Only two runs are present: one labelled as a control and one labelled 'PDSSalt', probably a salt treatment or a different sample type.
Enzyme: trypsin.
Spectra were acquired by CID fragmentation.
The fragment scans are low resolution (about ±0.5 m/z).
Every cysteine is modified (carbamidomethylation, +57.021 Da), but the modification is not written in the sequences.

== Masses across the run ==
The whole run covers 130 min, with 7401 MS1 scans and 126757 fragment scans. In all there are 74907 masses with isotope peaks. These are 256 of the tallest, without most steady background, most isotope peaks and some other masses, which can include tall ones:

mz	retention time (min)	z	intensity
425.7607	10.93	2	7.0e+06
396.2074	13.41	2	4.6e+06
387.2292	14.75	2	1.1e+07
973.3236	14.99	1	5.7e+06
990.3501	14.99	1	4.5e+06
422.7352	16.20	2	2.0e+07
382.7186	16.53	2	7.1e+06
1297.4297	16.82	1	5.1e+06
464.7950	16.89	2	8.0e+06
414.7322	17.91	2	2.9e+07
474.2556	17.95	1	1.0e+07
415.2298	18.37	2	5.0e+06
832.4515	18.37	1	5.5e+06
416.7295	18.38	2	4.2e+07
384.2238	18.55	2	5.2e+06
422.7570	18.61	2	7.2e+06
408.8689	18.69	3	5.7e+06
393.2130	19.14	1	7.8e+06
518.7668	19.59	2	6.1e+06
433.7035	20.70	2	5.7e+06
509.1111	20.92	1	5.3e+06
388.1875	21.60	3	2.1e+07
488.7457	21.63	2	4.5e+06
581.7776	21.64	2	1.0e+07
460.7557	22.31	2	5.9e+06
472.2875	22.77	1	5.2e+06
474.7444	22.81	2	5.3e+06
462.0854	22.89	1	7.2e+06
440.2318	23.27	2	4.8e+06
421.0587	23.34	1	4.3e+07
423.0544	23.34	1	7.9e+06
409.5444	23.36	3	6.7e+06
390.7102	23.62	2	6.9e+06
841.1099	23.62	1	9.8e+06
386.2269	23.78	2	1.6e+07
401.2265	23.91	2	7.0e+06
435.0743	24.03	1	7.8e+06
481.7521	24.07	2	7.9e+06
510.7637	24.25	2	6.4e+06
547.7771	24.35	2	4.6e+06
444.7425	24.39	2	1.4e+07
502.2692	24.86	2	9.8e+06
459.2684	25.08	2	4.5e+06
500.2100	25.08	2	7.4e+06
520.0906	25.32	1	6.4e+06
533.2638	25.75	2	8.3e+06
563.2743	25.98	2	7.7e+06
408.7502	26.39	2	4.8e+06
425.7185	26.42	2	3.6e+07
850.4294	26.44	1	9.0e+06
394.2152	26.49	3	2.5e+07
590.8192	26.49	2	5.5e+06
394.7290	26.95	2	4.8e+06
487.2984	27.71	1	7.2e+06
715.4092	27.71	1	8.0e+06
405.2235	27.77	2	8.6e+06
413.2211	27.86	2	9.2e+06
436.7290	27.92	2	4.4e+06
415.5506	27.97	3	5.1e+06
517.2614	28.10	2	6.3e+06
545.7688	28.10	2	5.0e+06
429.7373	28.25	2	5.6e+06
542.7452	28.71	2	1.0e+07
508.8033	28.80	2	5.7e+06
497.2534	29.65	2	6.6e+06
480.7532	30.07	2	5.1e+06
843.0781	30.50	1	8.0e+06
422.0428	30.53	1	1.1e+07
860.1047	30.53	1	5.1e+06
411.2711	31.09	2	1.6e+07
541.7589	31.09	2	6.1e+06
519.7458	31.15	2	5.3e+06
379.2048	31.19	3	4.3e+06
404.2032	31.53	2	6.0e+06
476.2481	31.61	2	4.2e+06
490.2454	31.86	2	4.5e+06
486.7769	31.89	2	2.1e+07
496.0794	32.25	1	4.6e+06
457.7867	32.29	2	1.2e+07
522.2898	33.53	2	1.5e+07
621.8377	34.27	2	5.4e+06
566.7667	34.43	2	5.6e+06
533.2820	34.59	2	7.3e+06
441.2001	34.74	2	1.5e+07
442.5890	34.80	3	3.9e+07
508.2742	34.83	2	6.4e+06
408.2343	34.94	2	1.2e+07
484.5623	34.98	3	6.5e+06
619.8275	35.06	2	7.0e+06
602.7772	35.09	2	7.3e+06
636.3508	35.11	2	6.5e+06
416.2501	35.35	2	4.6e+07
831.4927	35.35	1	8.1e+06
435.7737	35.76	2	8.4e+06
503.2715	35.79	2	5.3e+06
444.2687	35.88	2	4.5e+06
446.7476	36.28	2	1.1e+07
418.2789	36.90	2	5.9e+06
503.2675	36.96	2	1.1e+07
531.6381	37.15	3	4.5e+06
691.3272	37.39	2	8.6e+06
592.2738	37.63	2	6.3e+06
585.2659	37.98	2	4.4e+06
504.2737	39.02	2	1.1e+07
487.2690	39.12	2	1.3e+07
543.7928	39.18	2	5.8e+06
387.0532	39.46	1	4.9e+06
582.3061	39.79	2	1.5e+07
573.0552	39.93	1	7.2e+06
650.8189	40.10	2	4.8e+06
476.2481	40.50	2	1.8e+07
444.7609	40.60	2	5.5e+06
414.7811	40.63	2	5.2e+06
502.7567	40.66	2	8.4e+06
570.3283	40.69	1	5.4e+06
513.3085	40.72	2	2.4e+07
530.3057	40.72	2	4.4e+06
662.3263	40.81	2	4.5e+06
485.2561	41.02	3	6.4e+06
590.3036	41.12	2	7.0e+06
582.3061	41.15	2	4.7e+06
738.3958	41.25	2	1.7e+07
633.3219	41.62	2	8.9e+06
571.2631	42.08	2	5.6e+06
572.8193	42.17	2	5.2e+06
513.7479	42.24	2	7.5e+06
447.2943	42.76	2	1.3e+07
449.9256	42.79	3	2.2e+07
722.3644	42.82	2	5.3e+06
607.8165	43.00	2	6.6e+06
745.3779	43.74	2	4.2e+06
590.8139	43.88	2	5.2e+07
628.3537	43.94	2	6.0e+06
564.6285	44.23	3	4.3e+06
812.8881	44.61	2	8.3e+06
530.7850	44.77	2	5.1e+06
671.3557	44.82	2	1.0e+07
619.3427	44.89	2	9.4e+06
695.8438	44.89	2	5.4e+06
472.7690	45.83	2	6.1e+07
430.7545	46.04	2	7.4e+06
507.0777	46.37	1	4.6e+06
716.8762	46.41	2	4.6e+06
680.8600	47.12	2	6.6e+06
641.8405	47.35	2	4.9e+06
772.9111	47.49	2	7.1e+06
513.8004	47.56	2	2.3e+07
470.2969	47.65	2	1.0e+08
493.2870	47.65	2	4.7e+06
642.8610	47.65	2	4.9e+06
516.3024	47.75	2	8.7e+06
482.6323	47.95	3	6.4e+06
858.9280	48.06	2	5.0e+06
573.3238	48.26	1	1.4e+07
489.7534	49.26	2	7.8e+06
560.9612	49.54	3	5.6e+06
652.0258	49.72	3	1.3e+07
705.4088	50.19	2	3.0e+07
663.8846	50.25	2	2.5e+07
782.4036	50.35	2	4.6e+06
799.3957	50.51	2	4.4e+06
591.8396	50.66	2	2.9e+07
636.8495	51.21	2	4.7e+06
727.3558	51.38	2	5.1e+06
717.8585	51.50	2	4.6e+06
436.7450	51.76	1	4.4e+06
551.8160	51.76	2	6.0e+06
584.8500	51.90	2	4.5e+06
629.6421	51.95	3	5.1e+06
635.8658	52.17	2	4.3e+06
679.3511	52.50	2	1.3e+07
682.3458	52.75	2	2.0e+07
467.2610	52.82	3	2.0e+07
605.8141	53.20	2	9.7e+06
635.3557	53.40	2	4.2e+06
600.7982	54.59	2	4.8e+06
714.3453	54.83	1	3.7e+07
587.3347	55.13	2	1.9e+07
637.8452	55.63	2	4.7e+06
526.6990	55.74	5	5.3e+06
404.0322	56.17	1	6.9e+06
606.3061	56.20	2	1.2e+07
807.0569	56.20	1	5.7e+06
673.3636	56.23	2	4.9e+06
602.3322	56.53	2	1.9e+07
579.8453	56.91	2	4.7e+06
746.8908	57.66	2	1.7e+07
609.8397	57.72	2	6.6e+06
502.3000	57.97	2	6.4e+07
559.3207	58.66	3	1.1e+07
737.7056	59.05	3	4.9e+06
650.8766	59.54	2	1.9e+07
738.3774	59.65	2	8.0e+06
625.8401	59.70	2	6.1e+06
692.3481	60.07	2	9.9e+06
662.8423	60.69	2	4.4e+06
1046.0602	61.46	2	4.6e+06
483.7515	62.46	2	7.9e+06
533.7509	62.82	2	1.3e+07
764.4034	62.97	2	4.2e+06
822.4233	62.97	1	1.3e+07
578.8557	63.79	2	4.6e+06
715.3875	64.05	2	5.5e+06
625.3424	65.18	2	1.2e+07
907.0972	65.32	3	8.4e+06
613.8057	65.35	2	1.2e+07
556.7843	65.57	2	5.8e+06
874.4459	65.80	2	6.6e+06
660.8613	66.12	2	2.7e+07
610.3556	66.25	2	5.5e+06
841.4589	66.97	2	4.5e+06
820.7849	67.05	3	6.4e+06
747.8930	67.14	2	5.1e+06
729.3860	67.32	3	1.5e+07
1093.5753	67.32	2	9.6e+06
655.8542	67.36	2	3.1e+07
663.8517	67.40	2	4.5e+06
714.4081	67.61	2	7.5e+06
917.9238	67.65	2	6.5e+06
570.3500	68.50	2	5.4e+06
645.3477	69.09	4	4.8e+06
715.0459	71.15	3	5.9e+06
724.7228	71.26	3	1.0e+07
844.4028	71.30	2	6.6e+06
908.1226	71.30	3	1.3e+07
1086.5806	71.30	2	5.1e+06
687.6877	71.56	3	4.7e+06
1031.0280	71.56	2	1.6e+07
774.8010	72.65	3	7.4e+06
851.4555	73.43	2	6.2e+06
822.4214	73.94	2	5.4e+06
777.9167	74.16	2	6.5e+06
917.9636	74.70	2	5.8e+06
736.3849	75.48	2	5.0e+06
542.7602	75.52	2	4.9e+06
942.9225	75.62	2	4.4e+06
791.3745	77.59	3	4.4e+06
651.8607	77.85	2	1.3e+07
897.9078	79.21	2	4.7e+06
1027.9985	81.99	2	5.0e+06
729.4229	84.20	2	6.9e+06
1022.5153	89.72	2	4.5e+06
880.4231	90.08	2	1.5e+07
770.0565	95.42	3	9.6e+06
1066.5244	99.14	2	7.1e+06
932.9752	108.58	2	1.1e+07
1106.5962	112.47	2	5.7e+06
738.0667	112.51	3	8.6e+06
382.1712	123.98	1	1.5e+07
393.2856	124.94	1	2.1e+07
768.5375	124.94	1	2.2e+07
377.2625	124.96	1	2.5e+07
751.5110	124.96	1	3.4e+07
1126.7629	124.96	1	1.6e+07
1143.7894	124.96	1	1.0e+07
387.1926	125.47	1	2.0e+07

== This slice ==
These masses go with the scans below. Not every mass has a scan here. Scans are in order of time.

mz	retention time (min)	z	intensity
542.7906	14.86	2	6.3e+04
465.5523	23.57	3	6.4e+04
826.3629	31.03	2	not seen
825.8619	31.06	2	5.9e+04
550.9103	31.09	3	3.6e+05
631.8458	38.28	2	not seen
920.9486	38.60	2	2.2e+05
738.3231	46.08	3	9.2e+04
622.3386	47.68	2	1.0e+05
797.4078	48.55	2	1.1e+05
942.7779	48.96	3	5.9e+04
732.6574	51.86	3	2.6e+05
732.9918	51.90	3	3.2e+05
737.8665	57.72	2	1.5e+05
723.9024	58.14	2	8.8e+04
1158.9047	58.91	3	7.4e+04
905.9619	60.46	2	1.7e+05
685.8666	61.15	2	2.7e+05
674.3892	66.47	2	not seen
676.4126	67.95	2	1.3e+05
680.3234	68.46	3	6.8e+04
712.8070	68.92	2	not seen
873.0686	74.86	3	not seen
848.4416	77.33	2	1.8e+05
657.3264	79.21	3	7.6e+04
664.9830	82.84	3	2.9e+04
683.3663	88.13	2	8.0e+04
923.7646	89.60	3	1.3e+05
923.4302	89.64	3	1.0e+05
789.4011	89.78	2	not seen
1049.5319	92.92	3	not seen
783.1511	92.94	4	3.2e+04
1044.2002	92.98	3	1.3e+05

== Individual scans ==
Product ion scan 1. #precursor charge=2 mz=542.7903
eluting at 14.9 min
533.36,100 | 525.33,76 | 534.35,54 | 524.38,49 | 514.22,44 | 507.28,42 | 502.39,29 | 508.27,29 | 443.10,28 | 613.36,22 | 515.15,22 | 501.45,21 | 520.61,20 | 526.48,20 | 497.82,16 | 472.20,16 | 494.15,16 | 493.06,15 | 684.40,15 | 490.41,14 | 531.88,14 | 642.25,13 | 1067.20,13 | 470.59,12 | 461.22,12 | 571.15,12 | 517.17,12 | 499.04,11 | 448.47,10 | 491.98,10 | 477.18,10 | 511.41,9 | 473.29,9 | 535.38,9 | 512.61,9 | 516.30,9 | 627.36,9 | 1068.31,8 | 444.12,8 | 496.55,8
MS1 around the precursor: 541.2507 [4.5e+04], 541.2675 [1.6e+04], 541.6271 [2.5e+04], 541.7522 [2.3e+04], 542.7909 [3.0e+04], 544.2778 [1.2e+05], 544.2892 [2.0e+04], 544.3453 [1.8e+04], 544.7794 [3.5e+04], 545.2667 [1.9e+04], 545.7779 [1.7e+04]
Peptide call: SGQQAVAPAAGK
Confidence in the match: firm, 99%
Fragment ions:
mz,ion
443.10,y(5)
444.12,y(5) isotope
472.20,b(5)
514.22,y(6)
533.36,precursor-18^2+
571.15,b(6)
613.36,y(7)
642.25,b(7)
684.40,y(8)

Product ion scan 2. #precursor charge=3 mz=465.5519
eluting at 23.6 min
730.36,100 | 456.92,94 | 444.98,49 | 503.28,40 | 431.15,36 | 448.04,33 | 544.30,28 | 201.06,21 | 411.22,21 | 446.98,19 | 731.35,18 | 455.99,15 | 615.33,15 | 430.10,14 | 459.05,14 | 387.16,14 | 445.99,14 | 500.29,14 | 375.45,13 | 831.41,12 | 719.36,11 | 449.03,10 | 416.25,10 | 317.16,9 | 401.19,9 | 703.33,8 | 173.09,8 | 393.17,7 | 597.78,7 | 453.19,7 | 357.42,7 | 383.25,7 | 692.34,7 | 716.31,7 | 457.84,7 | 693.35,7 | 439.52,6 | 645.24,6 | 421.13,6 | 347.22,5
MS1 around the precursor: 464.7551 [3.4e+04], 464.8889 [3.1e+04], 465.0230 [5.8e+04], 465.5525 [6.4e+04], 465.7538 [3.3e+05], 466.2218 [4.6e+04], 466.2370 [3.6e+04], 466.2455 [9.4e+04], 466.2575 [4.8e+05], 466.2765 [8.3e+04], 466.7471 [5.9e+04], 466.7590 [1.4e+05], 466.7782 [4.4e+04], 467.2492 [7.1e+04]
Peptide call: unassigned

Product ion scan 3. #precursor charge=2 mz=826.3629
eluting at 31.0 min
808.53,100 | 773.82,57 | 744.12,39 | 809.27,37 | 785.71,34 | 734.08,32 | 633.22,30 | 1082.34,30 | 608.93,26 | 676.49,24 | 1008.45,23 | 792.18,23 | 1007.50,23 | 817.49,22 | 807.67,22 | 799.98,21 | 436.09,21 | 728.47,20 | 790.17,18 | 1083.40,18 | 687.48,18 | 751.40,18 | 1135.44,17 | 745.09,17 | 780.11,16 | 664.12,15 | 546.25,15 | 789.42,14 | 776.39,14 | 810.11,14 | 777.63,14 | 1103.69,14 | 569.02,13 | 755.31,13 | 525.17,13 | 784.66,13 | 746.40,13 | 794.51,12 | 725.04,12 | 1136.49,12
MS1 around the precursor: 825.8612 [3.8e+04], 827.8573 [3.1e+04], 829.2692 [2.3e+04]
Peptide call: LADSEQMDQSHFSR selected as M+1
Confidence in the match: fair, 80%
Alternative assignments: none of these, speculative, 20%
Fragment ions:
mz,ion
546.25,y(4)
633.22,y(5)
676.49,y(11)^2+
734.08,y(12)^2+
1007.50,y(8)
1135.44,y(9)
1136.49,y(9) isotope

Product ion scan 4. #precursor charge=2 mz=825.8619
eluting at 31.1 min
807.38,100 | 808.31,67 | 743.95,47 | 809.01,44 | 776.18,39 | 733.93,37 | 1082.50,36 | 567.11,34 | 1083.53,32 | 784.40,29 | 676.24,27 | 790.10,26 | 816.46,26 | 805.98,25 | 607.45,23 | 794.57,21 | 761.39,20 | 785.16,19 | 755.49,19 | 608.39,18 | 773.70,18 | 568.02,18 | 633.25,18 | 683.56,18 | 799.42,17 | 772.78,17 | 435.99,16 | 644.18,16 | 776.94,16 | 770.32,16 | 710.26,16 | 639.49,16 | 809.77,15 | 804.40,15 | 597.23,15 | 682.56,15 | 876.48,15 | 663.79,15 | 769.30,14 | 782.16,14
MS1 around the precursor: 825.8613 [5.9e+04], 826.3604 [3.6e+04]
Peptide call: LADSEQMDQSHFSR
Confidence in the match: firm, 99%
Fragment ions:
mz,ion
633.25,y(5)
644.18,b(6)
676.24,y(11)^2+
733.93,y(12)^2+
761.39,y(6)
769.30,y(13)^2+
876.48,y(7)

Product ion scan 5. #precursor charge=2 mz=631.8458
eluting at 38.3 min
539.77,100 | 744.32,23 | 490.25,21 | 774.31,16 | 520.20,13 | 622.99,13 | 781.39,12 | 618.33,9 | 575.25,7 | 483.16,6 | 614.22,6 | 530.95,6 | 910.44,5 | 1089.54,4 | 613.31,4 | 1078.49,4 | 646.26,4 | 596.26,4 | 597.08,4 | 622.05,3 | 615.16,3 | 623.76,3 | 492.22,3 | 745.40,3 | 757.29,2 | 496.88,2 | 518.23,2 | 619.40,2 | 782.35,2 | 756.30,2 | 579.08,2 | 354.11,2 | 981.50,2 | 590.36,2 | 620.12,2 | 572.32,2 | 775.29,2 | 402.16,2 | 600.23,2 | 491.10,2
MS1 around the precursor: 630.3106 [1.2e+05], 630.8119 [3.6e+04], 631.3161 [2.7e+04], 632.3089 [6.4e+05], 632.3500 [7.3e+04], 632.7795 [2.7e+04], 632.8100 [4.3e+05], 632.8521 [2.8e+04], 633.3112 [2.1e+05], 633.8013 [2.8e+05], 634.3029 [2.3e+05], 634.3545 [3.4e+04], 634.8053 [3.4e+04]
Peptide call: unassigned

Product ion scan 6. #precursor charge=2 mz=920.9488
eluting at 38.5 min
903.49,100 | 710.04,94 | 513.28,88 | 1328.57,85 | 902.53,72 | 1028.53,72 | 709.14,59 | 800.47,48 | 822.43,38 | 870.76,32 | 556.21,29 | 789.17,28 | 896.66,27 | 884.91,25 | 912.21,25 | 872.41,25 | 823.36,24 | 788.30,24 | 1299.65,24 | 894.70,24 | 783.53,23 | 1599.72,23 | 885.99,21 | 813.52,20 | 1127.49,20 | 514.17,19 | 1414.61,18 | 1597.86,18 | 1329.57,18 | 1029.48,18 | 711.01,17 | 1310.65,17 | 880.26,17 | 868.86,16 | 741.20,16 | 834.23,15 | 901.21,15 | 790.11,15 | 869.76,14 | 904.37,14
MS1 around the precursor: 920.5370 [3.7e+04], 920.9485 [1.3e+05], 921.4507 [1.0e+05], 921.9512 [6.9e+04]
Peptide call: LQGQDGDVTGEEVPATPK
Confidence in the match: firm, 99%
Fragment ions:
mz,ion
513.28,y(5)
514.17,y(5) isotope
800.47,y(16)^2+
813.52,b(8)
912.21,precursor-18^2+
1028.53,y(10)
1029.48,y(10) isotope
1127.49,y(11)
1299.65,y(13)
1310.65,b(13)-18
1328.57,b(13)
1329.57,b(13) isotope
1414.61,y(14)
1597.86,b(16)
1599.72,y(16)

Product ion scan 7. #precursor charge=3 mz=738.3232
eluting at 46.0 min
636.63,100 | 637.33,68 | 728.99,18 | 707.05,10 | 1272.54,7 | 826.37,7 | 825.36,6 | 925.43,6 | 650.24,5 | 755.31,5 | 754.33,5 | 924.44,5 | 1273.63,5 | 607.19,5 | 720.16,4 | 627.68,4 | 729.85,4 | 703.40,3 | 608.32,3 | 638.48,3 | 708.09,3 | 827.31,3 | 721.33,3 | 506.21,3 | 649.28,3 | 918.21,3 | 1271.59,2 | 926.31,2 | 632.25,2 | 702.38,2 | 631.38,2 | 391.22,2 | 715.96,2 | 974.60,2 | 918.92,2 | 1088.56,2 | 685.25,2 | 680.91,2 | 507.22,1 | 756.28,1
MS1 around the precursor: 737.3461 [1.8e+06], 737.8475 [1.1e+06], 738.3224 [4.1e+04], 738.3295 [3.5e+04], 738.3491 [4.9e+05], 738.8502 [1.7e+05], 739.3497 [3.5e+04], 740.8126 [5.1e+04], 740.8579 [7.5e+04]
Peptide call: YTIGGDM[+15.9949]GGGEGHTGWVSCVR selected as M+1
Confidence in the match: tentative, 45%
Alternative assignments: none of these, tentative, 55%
Fragment ions:
mz,ion
607.19,b(6)
650.24,y(19)^3+
754.33,b(7)
918.21,y(18)^2+
925.43,b(10)
926.31,b(10) isotope

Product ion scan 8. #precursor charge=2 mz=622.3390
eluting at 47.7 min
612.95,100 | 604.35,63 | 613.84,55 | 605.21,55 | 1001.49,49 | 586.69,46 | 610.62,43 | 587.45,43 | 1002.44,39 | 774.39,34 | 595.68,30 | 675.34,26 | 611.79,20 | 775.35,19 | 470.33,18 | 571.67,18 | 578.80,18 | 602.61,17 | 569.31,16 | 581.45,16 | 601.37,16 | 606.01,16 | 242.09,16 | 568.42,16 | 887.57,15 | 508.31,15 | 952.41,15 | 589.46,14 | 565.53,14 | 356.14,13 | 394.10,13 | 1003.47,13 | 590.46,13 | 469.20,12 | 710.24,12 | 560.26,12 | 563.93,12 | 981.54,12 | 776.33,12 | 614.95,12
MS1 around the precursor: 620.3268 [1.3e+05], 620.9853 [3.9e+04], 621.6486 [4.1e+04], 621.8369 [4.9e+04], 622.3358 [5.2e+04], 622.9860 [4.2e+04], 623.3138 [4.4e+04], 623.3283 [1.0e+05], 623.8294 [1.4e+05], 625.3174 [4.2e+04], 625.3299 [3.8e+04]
Peptide call: LQNLVNDALDK selected as M+1
Confidence in the match: firm, 99%
Fragment ions:
mz,ion
242.09,b(2)
356.14,b(3)
469.20,b(4)
565.53,y(10)^2+
568.42,b(5)
612.95,precursor-18^2+
675.34,y(6)
774.39,y(7)
775.35,y(7) isotope
887.57,y(8)
981.54,b(9)
1001.49,y(9)
1002.44,y(9) isotope

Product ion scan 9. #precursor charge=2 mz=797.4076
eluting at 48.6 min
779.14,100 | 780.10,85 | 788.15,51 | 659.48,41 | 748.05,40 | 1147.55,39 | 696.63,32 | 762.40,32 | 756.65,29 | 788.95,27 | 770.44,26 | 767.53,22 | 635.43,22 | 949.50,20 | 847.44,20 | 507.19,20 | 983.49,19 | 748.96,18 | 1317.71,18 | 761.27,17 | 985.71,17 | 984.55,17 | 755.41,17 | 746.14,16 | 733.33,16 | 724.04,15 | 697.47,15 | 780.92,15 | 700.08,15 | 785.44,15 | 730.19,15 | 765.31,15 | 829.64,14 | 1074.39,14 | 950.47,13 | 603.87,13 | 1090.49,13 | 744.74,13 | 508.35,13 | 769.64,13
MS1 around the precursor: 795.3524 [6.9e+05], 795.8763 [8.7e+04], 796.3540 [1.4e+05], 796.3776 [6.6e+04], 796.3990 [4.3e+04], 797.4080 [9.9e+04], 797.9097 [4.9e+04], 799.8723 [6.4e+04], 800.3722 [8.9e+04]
Peptide call: YIAVGNEVIDSASQK
Confidence in the match: firm, 99%
Fragment ions:
mz,ion
635.43,y(6)
659.48,y(13)^2+
748.05,y(7)
748.96,y(7) isotope
788.15,precursor-18^2+
847.44,y(8)
1074.39,b(10)
1090.49,y(10)
1147.55,y(11)
1317.71,y(13)

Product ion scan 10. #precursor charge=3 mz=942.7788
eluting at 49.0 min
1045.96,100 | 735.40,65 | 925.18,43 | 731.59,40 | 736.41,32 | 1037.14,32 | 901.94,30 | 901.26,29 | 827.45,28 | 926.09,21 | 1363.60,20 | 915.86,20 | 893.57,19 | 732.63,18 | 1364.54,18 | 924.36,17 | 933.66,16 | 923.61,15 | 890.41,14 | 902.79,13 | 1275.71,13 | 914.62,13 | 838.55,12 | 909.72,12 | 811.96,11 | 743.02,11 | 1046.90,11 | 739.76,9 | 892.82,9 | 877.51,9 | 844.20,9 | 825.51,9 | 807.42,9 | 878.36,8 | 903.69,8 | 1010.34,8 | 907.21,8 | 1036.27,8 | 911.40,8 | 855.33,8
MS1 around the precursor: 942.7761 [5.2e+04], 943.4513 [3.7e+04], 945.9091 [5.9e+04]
Peptide call: KNVAIDDDEYSLPQDDEAAPPPPAEK selected as M+2
Confidence in the match: tentative, 60%
Alternative assignments: none of these, tentative, 40%
Fragment ions:
mz,ion
731.59,y(14)^2+
735.40,y(7)
736.41,y(7) isotope
877.51,y(9)
1010.34,b(18)^2+
1036.27,b(19)-18^2+
1363.60,b(12)

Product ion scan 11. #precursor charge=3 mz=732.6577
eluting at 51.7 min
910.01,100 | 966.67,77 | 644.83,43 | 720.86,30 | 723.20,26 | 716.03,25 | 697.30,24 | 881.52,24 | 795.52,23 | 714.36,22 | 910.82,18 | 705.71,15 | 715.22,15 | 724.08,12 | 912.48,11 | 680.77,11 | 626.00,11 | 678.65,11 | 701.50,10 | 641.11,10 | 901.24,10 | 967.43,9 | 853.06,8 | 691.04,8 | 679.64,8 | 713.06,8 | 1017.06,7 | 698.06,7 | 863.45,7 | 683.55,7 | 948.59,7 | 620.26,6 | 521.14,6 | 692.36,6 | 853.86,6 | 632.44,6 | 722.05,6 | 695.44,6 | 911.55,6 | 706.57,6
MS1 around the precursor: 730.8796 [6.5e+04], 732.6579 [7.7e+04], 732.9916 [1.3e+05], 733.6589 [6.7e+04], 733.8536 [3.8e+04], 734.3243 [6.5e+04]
Peptide call: YTIGGDMGGGEGHTGWVSCVR
Confidence in the match: firm, 99%
Fragment ions:
mz,ion
521.14,y(4)
620.26,y(5)
678.65,y(20)^3+
692.36,y(13)-18^2+
701.50,y(13)^2+
720.86,y(14)-18^2+
795.52,y(15)^2+ or b(8)
853.06,y(16)^2+
863.45,y(7)
881.52,y(17)^2+
910.01,y(18)^2+
966.67,y(19)^2+
1017.06,y(20)^2+

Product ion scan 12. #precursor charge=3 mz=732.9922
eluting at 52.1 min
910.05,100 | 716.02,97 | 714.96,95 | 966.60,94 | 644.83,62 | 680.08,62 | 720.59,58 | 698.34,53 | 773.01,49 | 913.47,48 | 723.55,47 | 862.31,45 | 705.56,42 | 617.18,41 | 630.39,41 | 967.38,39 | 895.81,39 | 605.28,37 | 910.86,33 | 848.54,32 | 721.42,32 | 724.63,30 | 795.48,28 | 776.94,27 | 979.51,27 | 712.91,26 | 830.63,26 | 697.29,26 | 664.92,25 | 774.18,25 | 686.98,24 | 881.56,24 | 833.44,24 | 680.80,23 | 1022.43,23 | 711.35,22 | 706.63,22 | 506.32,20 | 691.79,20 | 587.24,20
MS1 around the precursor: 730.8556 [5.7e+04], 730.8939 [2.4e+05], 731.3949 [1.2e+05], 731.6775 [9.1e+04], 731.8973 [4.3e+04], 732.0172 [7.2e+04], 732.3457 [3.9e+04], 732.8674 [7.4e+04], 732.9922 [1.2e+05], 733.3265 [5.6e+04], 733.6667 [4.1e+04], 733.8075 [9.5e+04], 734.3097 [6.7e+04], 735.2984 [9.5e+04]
Peptide call: YTIGGDMGGGEGHTGWVSCVR selected as M+1
Confidence in the match: speculative, 30%
Alternative assignments: none of these, fair, 70%
Fragment ions:
mz,ion
617.18,b(13)^2+
686.98,b(15)-18^2+
795.48,y(15)^2+ or b(8)
881.56,y(17)^2+
910.05,y(18)^2+
966.60,y(19)^2+

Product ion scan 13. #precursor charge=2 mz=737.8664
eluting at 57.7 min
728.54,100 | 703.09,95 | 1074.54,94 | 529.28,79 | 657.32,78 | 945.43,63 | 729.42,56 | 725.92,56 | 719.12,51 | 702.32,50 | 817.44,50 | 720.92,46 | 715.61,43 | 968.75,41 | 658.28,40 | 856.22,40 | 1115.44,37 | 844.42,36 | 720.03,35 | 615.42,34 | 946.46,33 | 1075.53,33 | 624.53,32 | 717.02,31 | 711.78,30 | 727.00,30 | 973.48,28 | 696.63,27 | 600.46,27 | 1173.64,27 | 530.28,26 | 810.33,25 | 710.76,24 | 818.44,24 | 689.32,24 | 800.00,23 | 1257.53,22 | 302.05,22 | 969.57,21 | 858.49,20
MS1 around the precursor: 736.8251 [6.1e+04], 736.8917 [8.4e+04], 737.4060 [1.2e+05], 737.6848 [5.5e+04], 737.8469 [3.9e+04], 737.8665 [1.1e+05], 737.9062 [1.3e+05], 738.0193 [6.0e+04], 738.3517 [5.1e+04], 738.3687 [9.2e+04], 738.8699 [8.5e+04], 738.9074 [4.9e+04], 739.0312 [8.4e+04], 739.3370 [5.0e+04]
Peptide call: DGEVTEEELIAAAK
Confidence in the match: firm, 99%
Fragment ions:
mz,ion
302.05,b(3)
715.61,y(7)
728.54,precursor-18^2+
844.42,y(8)
973.48,y(9)
1074.54,y(10)
1075.53,y(10) isotope
1115.44,b(10)
1173.64,y(11)
1257.53,b(12)

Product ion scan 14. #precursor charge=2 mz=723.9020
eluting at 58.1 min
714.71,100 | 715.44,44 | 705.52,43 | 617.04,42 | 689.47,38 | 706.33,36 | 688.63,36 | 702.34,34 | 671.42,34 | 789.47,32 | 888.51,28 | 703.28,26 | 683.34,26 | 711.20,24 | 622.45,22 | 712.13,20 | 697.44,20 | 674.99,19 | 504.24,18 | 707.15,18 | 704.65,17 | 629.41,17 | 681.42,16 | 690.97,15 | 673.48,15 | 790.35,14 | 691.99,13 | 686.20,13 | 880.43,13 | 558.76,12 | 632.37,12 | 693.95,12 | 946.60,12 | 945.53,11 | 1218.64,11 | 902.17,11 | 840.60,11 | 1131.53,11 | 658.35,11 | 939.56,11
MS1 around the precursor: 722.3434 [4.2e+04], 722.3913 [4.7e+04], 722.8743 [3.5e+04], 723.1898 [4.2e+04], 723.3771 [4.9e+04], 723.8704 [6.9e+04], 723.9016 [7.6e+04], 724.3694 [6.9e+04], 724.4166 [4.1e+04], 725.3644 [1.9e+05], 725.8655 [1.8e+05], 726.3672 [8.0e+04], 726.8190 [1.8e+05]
Peptide call: STLAQNTLIDTLR selected as M+1
Confidence in the match: tentative, 45%
Alternative assignments: none of these, tentative, 55%
Fragment ions:
mz,ion
504.24,y(4)
629.41,y(11)^2+
714.71,precursor-18^2+
945.53,y(8)

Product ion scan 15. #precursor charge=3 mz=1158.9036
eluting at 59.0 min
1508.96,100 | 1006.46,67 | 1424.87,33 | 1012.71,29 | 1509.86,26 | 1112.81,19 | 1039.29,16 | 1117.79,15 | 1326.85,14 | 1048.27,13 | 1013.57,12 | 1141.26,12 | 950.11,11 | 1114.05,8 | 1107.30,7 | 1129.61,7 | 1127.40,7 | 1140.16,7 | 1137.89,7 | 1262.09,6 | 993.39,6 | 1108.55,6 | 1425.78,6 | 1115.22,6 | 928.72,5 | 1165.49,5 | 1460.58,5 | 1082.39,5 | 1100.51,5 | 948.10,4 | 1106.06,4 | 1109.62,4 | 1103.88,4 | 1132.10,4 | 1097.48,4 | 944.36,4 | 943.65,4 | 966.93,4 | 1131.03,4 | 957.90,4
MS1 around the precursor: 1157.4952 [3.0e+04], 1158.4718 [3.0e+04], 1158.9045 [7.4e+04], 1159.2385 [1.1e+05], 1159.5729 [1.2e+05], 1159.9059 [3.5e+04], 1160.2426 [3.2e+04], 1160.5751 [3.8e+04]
Peptide call: TEEVPAPVEAEVEAPAPVEVEATKEDAPAAAETK
Confidence in the match: good, 90%
Fragment ions:
mz,ion
928.72,y(18)^2+
950.11,y(28)^3+
1006.46,y(30)^3+
1012.71,y(20)^2+
1039.29,y(31)^3+ or y(21)-18^2+
1048.27,y(21)^2+
1112.81,y(22)^2+
1262.09,y(25)^2+
1326.85,y(26)^2+
1424.87,y(28)^2+
1508.96,y(30)^2+

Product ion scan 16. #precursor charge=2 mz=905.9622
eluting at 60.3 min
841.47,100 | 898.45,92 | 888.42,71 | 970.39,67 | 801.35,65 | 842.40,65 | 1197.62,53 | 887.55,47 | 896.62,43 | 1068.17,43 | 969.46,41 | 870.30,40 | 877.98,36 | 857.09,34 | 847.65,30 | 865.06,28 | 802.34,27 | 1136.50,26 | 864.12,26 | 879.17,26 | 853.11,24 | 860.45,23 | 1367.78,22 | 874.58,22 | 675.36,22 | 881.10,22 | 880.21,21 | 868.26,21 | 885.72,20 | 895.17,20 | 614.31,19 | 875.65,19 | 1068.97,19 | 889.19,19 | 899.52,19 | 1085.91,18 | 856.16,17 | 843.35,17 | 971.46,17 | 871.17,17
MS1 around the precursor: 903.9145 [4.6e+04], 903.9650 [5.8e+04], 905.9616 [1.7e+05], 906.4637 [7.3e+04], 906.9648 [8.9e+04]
Peptide call: DEQAAVDLAGPGEIAAGVK
Confidence in the match: good, 90%
Fragment ions:
mz,ion
614.31,b(6)
841.47,y(9)
896.62,precursor-18^2+
898.45,y(10)
899.52,y(10) isotope
969.46,y(11)
970.39,b(10)
971.46,b(10) isotope
1197.62,y(13)
1367.78,y(15)

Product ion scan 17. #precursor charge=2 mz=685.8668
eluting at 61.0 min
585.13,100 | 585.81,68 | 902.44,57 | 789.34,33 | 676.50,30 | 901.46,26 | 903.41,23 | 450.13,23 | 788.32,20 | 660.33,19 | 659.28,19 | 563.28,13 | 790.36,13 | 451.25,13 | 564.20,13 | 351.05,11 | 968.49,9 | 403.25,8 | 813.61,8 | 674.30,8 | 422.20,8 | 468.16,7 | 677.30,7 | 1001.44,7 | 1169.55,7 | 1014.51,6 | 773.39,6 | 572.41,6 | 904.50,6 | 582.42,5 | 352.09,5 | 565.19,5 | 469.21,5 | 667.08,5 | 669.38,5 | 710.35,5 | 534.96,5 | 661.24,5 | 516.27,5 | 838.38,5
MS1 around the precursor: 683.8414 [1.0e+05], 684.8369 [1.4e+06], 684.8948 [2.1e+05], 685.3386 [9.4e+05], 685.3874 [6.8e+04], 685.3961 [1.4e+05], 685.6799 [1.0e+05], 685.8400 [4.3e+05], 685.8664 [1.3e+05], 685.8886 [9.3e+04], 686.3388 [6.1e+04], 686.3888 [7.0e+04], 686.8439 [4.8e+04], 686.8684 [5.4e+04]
Peptide call: DQLEQQLLEVR
Confidence in the match: good, 90%
Fragment ions:
mz,ion
403.25,y(3)
468.16,b(4)-18
516.27,y(4)
838.38,b(7)-17
968.49,b(8)
1014.51,y(8)

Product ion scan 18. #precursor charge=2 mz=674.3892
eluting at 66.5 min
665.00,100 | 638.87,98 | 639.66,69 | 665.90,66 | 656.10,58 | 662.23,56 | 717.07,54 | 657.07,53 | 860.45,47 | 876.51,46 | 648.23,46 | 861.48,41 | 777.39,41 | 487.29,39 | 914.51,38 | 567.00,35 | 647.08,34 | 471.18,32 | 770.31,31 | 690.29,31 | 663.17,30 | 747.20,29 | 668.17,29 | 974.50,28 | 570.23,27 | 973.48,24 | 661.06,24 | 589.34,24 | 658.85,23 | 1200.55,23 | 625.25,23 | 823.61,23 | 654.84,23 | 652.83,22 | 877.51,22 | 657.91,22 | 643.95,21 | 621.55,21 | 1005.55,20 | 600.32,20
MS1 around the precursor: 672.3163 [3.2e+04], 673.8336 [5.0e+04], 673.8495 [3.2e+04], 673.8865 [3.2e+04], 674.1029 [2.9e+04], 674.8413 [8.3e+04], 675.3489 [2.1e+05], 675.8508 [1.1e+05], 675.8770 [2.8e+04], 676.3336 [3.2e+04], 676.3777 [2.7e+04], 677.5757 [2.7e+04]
Peptide call: DVQAGYLILQVK selected as M+1
Confidence in the match: firm, 98%
Fragment ions:
mz,ion
471.18,b(5)
487.29,y(4)
567.00,y(10)^2+
600.32,y(5)
665.00,precursor-18^2+
747.20,b(7)
860.45,b(8)
876.51,y(7)
877.51,y(7) isotope
973.48,b(9)
1200.55,b(11)

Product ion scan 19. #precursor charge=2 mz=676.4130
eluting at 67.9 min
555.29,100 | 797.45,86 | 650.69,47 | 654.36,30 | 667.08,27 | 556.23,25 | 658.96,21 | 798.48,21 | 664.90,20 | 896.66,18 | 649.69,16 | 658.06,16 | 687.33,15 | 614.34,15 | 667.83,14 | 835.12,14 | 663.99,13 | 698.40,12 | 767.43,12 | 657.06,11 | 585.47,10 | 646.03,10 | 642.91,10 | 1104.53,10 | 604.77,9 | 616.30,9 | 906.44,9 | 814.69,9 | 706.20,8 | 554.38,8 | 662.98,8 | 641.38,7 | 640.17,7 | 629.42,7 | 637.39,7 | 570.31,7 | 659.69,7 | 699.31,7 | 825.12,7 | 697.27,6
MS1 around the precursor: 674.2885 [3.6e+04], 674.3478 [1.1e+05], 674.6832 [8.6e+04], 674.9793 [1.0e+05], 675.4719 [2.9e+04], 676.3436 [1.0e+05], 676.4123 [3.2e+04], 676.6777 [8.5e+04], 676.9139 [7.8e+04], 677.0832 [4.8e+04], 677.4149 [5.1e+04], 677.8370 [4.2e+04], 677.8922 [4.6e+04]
Peptide call: SGVVLELVPPLTK
Confidence in the match: firm, 99%
Fragment ions:
mz,ion
555.29,y(5)
556.23,y(5) isotope
637.39,y(6)-17
654.36,y(6)
698.40,b(7)
699.31,b(7) isotope
767.43,y(7)
797.45,b(8)
798.48,b(8) isotope
896.66,y(8)
1104.53,b(11)

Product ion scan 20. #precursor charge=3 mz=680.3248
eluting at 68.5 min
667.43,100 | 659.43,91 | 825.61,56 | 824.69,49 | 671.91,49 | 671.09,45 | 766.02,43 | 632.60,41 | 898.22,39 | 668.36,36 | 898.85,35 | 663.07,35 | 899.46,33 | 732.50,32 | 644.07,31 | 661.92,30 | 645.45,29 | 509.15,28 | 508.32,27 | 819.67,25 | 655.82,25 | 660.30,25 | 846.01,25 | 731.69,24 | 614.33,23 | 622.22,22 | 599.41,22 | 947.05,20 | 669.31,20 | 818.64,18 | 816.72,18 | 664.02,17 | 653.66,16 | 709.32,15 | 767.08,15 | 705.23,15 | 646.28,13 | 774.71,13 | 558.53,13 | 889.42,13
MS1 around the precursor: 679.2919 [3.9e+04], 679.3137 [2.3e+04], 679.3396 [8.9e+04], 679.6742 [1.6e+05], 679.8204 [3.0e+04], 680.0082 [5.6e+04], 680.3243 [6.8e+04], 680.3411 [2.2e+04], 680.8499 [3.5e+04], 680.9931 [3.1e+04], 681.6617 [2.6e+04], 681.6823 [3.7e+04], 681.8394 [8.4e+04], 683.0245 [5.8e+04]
Peptide call: RMTAIEELAGMDVLCSDK
Confidence in the match: firm, 99%
Fragment ions:
mz,ion
508.32,b(9)^2+
509.15,y(4)
622.22,y(5)
709.32,b(13)^2+
766.02,b(14)^2+
846.01,b(15)^2+
889.42,b(16)^2+
947.05,b(17)^2+

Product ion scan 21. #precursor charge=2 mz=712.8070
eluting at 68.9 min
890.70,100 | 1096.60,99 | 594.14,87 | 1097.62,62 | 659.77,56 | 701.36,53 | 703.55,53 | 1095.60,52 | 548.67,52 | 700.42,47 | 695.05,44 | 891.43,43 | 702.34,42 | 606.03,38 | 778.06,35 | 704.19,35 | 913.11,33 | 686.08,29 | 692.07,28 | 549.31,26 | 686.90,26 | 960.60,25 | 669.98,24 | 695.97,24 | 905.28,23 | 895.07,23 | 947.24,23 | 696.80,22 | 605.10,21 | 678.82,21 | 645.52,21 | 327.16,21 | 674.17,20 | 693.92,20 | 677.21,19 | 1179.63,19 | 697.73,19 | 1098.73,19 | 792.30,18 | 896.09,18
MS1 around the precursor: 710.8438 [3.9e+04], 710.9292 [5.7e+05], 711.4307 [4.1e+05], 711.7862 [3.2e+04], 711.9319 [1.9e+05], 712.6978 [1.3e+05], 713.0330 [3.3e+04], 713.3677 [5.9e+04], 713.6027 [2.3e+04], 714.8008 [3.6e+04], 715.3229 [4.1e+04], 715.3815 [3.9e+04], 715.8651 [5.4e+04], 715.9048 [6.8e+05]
Peptide call: DWFALADSDGDGR
Confidence in the match: good, 90%
Fragment ions:
mz,ion
605.10,a(5)
606.03,y(6)
686.08,b(6)-18
703.55,precursor-18^2+
792.30,y(8)
905.28,y(9)

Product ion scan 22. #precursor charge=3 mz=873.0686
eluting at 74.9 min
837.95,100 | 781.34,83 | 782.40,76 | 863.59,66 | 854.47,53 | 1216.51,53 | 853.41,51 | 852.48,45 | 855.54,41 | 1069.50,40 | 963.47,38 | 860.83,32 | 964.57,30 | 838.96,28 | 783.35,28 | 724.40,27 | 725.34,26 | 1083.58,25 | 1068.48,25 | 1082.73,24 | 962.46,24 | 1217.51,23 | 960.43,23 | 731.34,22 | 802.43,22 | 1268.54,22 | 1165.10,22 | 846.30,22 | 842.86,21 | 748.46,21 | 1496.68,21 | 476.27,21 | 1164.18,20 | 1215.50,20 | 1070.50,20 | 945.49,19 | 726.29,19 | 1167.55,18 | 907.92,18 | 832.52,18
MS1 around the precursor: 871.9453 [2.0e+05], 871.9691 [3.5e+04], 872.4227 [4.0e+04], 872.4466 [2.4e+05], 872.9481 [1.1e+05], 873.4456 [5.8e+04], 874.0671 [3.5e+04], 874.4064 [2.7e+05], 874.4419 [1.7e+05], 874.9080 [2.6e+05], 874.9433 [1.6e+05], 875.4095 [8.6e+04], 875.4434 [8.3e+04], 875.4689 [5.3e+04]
Peptide call: TGMYNMYFIHCDPALAGLEIDGK selected as M+1
Confidence in the match: good, 90%
Fragment ions:
mz,ion
731.34,y(7)
748.46,y(14)^2+
802.43,y(8)
907.92,b(15)^2+
960.43,y(17)^2+
1082.73,y(19)^2+
1083.58,y(11)
1164.18,y(20)^2+

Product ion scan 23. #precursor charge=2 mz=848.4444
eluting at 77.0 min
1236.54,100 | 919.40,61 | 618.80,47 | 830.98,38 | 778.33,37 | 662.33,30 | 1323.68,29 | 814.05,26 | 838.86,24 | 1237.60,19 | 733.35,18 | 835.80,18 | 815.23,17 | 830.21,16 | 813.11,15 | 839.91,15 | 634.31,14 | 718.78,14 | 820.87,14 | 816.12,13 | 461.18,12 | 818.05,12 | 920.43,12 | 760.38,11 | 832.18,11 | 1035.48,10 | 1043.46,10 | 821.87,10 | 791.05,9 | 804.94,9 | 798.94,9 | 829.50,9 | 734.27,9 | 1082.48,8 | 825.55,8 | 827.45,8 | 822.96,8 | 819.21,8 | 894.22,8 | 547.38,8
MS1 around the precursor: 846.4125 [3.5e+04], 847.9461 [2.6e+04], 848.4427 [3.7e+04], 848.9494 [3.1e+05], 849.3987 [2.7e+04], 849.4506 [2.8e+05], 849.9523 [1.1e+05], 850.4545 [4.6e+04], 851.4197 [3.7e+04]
Peptide call: EAEFLASTIVSSLAEK selected as M+1
Confidence in the match: tentative, 60%
Alternative assignments: none of these, tentative, 40%
Fragment ions:
mz,ion
547.38,y(5)
634.31,y(6)
733.35,y(7)
734.27,y(7) isotope
829.50,y(8)-17
838.86,precursor-18^2+
1043.46,b(10)-18

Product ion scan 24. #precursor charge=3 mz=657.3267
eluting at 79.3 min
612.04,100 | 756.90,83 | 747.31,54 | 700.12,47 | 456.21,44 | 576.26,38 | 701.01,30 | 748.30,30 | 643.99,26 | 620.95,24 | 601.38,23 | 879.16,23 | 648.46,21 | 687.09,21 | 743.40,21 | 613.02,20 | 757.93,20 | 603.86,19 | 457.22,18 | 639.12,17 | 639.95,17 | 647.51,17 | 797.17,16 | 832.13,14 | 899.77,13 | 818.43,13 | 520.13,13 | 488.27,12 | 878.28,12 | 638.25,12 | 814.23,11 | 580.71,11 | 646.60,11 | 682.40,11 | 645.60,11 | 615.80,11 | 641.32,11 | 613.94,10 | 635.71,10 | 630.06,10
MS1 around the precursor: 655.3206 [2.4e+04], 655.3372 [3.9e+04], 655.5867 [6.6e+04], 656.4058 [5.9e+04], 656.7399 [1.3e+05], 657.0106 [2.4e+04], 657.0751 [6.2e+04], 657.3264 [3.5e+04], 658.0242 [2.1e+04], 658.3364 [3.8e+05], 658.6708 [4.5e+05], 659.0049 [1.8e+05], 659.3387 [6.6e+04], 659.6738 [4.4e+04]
Peptide call: DHPELLLLGYAPWCER selected as M+1
Confidence in the match: speculative, 25%
Alternative assignments: none of these, fair, 75%
Fragment ions:
mz,ion
576.26,y(9)^2+ or b(10)^2+
612.04,b(11)^2+
747.31,y(5)
748.30,y(5) isotope
818.43,y(6) or b(7)

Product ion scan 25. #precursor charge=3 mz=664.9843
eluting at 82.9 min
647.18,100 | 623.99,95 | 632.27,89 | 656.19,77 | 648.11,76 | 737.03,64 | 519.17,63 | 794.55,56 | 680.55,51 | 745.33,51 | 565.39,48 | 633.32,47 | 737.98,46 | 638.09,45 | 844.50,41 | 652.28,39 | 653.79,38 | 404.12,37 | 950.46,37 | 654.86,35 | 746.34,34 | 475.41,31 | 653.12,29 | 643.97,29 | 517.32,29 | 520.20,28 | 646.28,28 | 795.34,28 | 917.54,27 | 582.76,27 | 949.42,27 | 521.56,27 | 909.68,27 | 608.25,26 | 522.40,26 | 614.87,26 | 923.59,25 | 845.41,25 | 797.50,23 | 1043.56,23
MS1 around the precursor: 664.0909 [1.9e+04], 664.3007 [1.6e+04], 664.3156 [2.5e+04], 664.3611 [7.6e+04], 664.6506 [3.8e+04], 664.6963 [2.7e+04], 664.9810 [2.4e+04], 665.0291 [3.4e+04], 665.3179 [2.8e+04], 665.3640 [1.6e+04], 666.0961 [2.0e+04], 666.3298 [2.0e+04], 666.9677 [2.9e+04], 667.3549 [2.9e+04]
Peptide call: TGGYTTANYIWDMLQTR selected as M+2
Confidence in the match: good, 90%
Fragment ions:
mz,ion
404.12,y(3)
475.41,y(7)^2+
517.32,y(4)
521.56,b(10)^2+
614.87,b(11)^2+
652.28,b(7)
794.55,b(14)^2+
949.42,y(7)

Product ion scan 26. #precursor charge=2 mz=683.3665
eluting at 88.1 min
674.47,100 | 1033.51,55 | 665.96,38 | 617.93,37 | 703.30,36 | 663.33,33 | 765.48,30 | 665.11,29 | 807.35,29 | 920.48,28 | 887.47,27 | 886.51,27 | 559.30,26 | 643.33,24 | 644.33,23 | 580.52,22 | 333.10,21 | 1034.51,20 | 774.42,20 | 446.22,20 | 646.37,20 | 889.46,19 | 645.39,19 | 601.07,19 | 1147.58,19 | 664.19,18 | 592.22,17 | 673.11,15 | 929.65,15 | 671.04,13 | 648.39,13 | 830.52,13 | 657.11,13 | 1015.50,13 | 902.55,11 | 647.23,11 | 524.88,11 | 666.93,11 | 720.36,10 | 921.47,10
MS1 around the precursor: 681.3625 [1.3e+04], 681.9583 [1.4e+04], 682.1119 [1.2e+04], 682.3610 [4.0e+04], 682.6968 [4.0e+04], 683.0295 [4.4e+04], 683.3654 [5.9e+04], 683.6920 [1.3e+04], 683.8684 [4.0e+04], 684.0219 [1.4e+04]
Peptide call: LYSLDAGSIINSL
Confidence in the match: firm, 99%
Fragment ions:
mz,ion
333.10,y(3)
446.22,y(4)
559.30,y(5)
592.22,b(5)
646.37,y(6)
647.23,y(6) isotope
663.33,b(6)
664.19,b(6) isotope
674.47,precursor-18^2+
703.30,y(7)
720.36,b(7)
774.42,y(8)
807.35,b(8)
889.46,y(9)
920.48,b(9)
921.47,b(9) isotope
1015.50,b(10)-18
1033.51,b(10)
1034.51,b(10) isotope
1147.58,b(11)

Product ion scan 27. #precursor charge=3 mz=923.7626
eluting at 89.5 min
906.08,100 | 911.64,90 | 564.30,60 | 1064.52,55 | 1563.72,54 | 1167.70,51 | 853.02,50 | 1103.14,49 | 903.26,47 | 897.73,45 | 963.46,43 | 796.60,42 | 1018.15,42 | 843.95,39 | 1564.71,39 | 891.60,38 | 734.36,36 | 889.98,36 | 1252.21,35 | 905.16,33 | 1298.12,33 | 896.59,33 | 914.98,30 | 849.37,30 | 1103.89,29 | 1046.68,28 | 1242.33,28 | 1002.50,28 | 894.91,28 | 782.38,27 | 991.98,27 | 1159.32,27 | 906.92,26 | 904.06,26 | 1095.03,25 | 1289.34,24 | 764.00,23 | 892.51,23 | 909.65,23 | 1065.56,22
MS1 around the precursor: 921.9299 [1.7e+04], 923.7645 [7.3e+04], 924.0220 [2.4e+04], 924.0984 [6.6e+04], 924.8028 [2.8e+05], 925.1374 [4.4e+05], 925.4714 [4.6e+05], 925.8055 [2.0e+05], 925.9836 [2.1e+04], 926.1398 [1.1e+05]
Peptide call: ETFSWQHYYWYLTNDGIEFLR selected as M+1
Confidence in the match: good, 90%
Fragment ions:
mz,ion
564.30,y(4)
734.36,y(6)
764.00,y(12)^2+
796.60,b(11)^2+
843.95,b(12)-18^2+
849.37,y(7)
853.02,b(12)^2+
903.26,b(13)^2+
963.46,y(8)
1018.15,b(15)^2+
1046.68,b(16)^2+
1064.52,y(9)
1065.56,y(9) isotope
1103.14,b(17)^2+
1167.70,b(18)^2+

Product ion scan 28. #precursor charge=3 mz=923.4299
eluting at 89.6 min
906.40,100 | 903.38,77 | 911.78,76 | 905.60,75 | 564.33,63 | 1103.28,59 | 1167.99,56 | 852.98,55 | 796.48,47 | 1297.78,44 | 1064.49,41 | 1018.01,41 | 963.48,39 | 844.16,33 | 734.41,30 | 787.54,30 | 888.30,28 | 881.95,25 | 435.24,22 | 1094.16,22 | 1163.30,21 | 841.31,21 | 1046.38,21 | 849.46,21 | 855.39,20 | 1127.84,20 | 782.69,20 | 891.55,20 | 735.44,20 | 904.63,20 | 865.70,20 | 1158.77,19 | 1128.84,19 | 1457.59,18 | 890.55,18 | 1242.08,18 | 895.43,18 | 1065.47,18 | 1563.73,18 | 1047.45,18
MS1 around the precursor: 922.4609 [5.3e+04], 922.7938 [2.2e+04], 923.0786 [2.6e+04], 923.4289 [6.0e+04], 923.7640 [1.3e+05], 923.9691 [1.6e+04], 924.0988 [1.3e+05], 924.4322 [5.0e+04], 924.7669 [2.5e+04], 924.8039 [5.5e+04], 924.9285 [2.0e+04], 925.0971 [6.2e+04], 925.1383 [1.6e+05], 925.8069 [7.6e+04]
Peptide call: ETFSWQHYYWYLTNDGIEFLR
Confidence in the match: firm, 99%
Fragment ions:
mz,ion
435.24,y(3)
564.33,y(4)
734.41,y(6)
787.54,b(11)-18^2+
796.48,b(11)^2+
849.46,y(7)
852.98,b(12)^2+
888.30,a(7)
903.38,b(13)^2+
963.48,y(8)
1018.01,b(15)^2+
1046.38,b(16)^2+
1064.49,y(9)
1065.47,y(9) isotope
1094.16,b(17)-18^2+
1103.28,b(17)^2+
1158.77,b(18)-18^2+
1167.99,b(18)^2+
1297.78,b(20)^2+

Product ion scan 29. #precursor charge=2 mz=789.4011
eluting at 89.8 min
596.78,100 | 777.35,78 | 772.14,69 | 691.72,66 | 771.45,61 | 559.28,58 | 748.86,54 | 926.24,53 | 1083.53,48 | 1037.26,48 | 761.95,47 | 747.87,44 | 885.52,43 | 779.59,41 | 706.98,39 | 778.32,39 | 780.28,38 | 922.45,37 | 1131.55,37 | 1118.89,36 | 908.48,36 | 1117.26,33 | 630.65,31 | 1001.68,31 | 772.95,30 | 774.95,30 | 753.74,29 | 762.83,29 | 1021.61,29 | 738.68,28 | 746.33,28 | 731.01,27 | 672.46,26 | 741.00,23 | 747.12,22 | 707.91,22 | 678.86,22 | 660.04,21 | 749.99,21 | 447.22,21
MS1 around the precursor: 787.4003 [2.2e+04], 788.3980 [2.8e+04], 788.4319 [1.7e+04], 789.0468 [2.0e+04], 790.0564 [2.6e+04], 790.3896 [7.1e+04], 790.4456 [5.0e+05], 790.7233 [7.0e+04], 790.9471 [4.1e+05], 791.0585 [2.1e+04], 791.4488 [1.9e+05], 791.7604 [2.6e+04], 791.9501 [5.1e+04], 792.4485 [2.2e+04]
Peptide call: FEDWLVDIISGQR
Confidence in the match: tentative, 50%
Alternative assignments: none of these, tentative, 50%
Fragment ions:
mz,ion
447.22,y(4)
780.28,precursor-18^2+
1131.55,b(9)

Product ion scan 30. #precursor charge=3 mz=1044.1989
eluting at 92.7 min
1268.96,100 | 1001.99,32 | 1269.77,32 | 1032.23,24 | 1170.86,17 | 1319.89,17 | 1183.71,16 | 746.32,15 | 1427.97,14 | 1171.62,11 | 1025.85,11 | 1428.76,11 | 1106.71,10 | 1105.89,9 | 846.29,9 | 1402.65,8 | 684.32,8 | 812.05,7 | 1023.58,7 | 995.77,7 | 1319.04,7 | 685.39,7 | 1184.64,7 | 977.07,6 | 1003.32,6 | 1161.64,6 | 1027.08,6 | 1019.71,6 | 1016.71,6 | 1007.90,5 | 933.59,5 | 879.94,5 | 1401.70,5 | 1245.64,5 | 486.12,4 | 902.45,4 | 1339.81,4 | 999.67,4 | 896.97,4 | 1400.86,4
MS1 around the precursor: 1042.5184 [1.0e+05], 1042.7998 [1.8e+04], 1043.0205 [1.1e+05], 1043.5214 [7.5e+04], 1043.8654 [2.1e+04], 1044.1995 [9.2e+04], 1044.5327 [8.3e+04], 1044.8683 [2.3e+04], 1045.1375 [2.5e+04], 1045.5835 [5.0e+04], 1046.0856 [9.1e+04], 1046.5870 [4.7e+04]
Peptide call: QFGCTPVEMESAAVALVAHTQGVPFLTIR selected as M+1
Confidence in the match: good, 90%
Fragment ions:
mz,ion
746.32,y(6)
812.05,y(15)^2+
846.29,y(24)^3+ or b(16)^2+
879.94,y(25)^3+
896.97,y(17)^2+
1170.86,y(22)^2+
1183.71,b(23)-18^2+
1268.96,y(24)^2+ or y(11)
1339.81,y(12)
1427.97,y(27)^2+

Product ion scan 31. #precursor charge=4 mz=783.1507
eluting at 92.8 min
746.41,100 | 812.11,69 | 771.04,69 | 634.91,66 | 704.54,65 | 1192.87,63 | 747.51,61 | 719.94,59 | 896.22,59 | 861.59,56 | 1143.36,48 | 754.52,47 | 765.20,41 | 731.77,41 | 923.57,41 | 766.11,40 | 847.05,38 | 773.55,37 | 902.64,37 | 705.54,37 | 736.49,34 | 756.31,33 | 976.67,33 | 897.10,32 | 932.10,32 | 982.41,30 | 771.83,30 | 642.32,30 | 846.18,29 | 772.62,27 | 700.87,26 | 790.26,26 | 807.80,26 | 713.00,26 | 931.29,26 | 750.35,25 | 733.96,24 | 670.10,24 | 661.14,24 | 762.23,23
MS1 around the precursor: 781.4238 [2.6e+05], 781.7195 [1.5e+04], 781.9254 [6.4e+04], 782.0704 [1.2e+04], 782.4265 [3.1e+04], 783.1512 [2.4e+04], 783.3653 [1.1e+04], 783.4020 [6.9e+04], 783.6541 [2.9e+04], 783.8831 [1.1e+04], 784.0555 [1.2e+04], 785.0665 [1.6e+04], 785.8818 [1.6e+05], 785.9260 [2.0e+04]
Peptide call: QFGCTPVEMESAAVALVAHTQGVPFLTIR
Confidence in the match: good, 90%
Fragment ions:
mz,ion
746.41,y(6)
747.51,y(6) isotope
754.52,b(14)^2+
790.26,b(7)
812.11,y(15)^2+
846.18,y(24)^3+ or b(16)^2+
861.59,y(16)^2+
896.22,b(17)^2+
902.64,y(8)
931.29,b(18)^2+
1143.36,b(22)^2+
1192.87,b(23)^2+

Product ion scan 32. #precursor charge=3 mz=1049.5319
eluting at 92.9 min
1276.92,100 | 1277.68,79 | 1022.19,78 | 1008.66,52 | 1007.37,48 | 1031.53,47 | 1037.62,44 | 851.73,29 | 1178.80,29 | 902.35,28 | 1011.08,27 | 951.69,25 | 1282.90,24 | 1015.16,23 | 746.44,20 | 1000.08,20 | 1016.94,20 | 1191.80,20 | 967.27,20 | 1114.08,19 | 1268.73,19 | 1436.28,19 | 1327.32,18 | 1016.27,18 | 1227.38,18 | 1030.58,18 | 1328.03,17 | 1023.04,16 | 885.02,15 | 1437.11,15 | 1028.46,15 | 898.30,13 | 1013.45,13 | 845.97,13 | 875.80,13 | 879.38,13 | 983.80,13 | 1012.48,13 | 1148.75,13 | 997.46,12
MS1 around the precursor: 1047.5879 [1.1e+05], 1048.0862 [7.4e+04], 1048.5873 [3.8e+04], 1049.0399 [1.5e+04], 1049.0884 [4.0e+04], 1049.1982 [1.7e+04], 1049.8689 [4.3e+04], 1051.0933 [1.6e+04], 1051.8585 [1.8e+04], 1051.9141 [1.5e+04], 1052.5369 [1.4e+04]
Peptide call: QFGCTPVEM[+15.9949]ESAAVALVAHTQGVPFLTIR selected as M+1
Confidence in the match: good, 90%
Fragment ions:
mz,ion
746.44,y(6)
851.73,y(24)^3+
902.35,y(8) or b(8)-17
1030.58,y(9)
1178.80,y(22)^2+
1191.80,b(23)-18^2+
1268.73,y(11)
1276.92,y(24)^2+
1327.32,y(25)^2+

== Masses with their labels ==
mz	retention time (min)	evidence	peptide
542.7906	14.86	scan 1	SGQQAVAPAAGK
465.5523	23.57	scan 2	unassigned
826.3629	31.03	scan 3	LADSEQMDQSHFSR selected as M+1 (uncertain)
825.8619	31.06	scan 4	LADSEQMDQSHFSR
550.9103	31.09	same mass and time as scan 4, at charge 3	LADSEQMDQSHFSR
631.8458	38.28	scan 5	unassigned
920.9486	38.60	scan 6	LQGQDGDVTGEEVPATPK
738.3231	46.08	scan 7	YTIGGDM[+15.9949]GGGEGHTGWVSCVR selected as M+1 (only a guess)
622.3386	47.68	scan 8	LQNLVNDALDK selected as M+1
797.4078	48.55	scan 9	YIAVGNEVIDSASQK
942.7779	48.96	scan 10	KNVAIDDDEYSLPQDDEAAPPPPAEK selected as M+2 (uncertain)
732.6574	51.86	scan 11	YTIGGDMGGGEGHTGWVSCVR
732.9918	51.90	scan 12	YTIGGDMGGGEGHTGWVSCVR selected as M+1 (only a guess)
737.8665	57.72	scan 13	DGEVTEEELIAAAK
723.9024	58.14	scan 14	STLAQNTLIDTLR selected as M+1 (only a guess)
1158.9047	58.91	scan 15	TEEVPAPVEAEVEAPAPVEVEATKEDAPAAAETK
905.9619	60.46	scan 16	DEQAAVDLAGPGEIAAGVK
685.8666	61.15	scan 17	DQLEQQLLEVR
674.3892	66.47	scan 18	DVQAGYLILQVK selected as M+1
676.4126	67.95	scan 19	SGVVLELVPPLTK
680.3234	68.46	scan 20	RMTAIEELAGMDVLCSDK
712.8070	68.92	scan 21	DWFALADSDGDGR
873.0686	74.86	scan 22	TGMYNMYFIHCDPALAGLEIDGK selected as M+1
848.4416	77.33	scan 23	EAEFLASTIVSSLAEK selected as M+1 (uncertain)
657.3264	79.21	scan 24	DHPELLLLGYAPWCER selected as M+1 (only a guess)
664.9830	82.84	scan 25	TGGYTTANYIWDMLQTR selected as M+2
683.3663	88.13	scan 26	LYSLDAGSIINSL
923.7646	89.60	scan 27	ETFSWQHYYWYLTNDGIEFLR selected as M+1
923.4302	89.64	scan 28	ETFSWQHYYWYLTNDGIEFLR
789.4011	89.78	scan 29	FEDWLVDIISGQR (uncertain)
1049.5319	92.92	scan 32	QFGCTPVEM[+15.9949]ESAAVALVAHTQGVPFLTIR selected as M+1
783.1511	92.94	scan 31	QFGCTPVEMESAAVALVAHTQGVPFLTIR
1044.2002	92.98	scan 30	QFGCTPVEMESAAVALVAHTQGVPFLTIR selected as M+1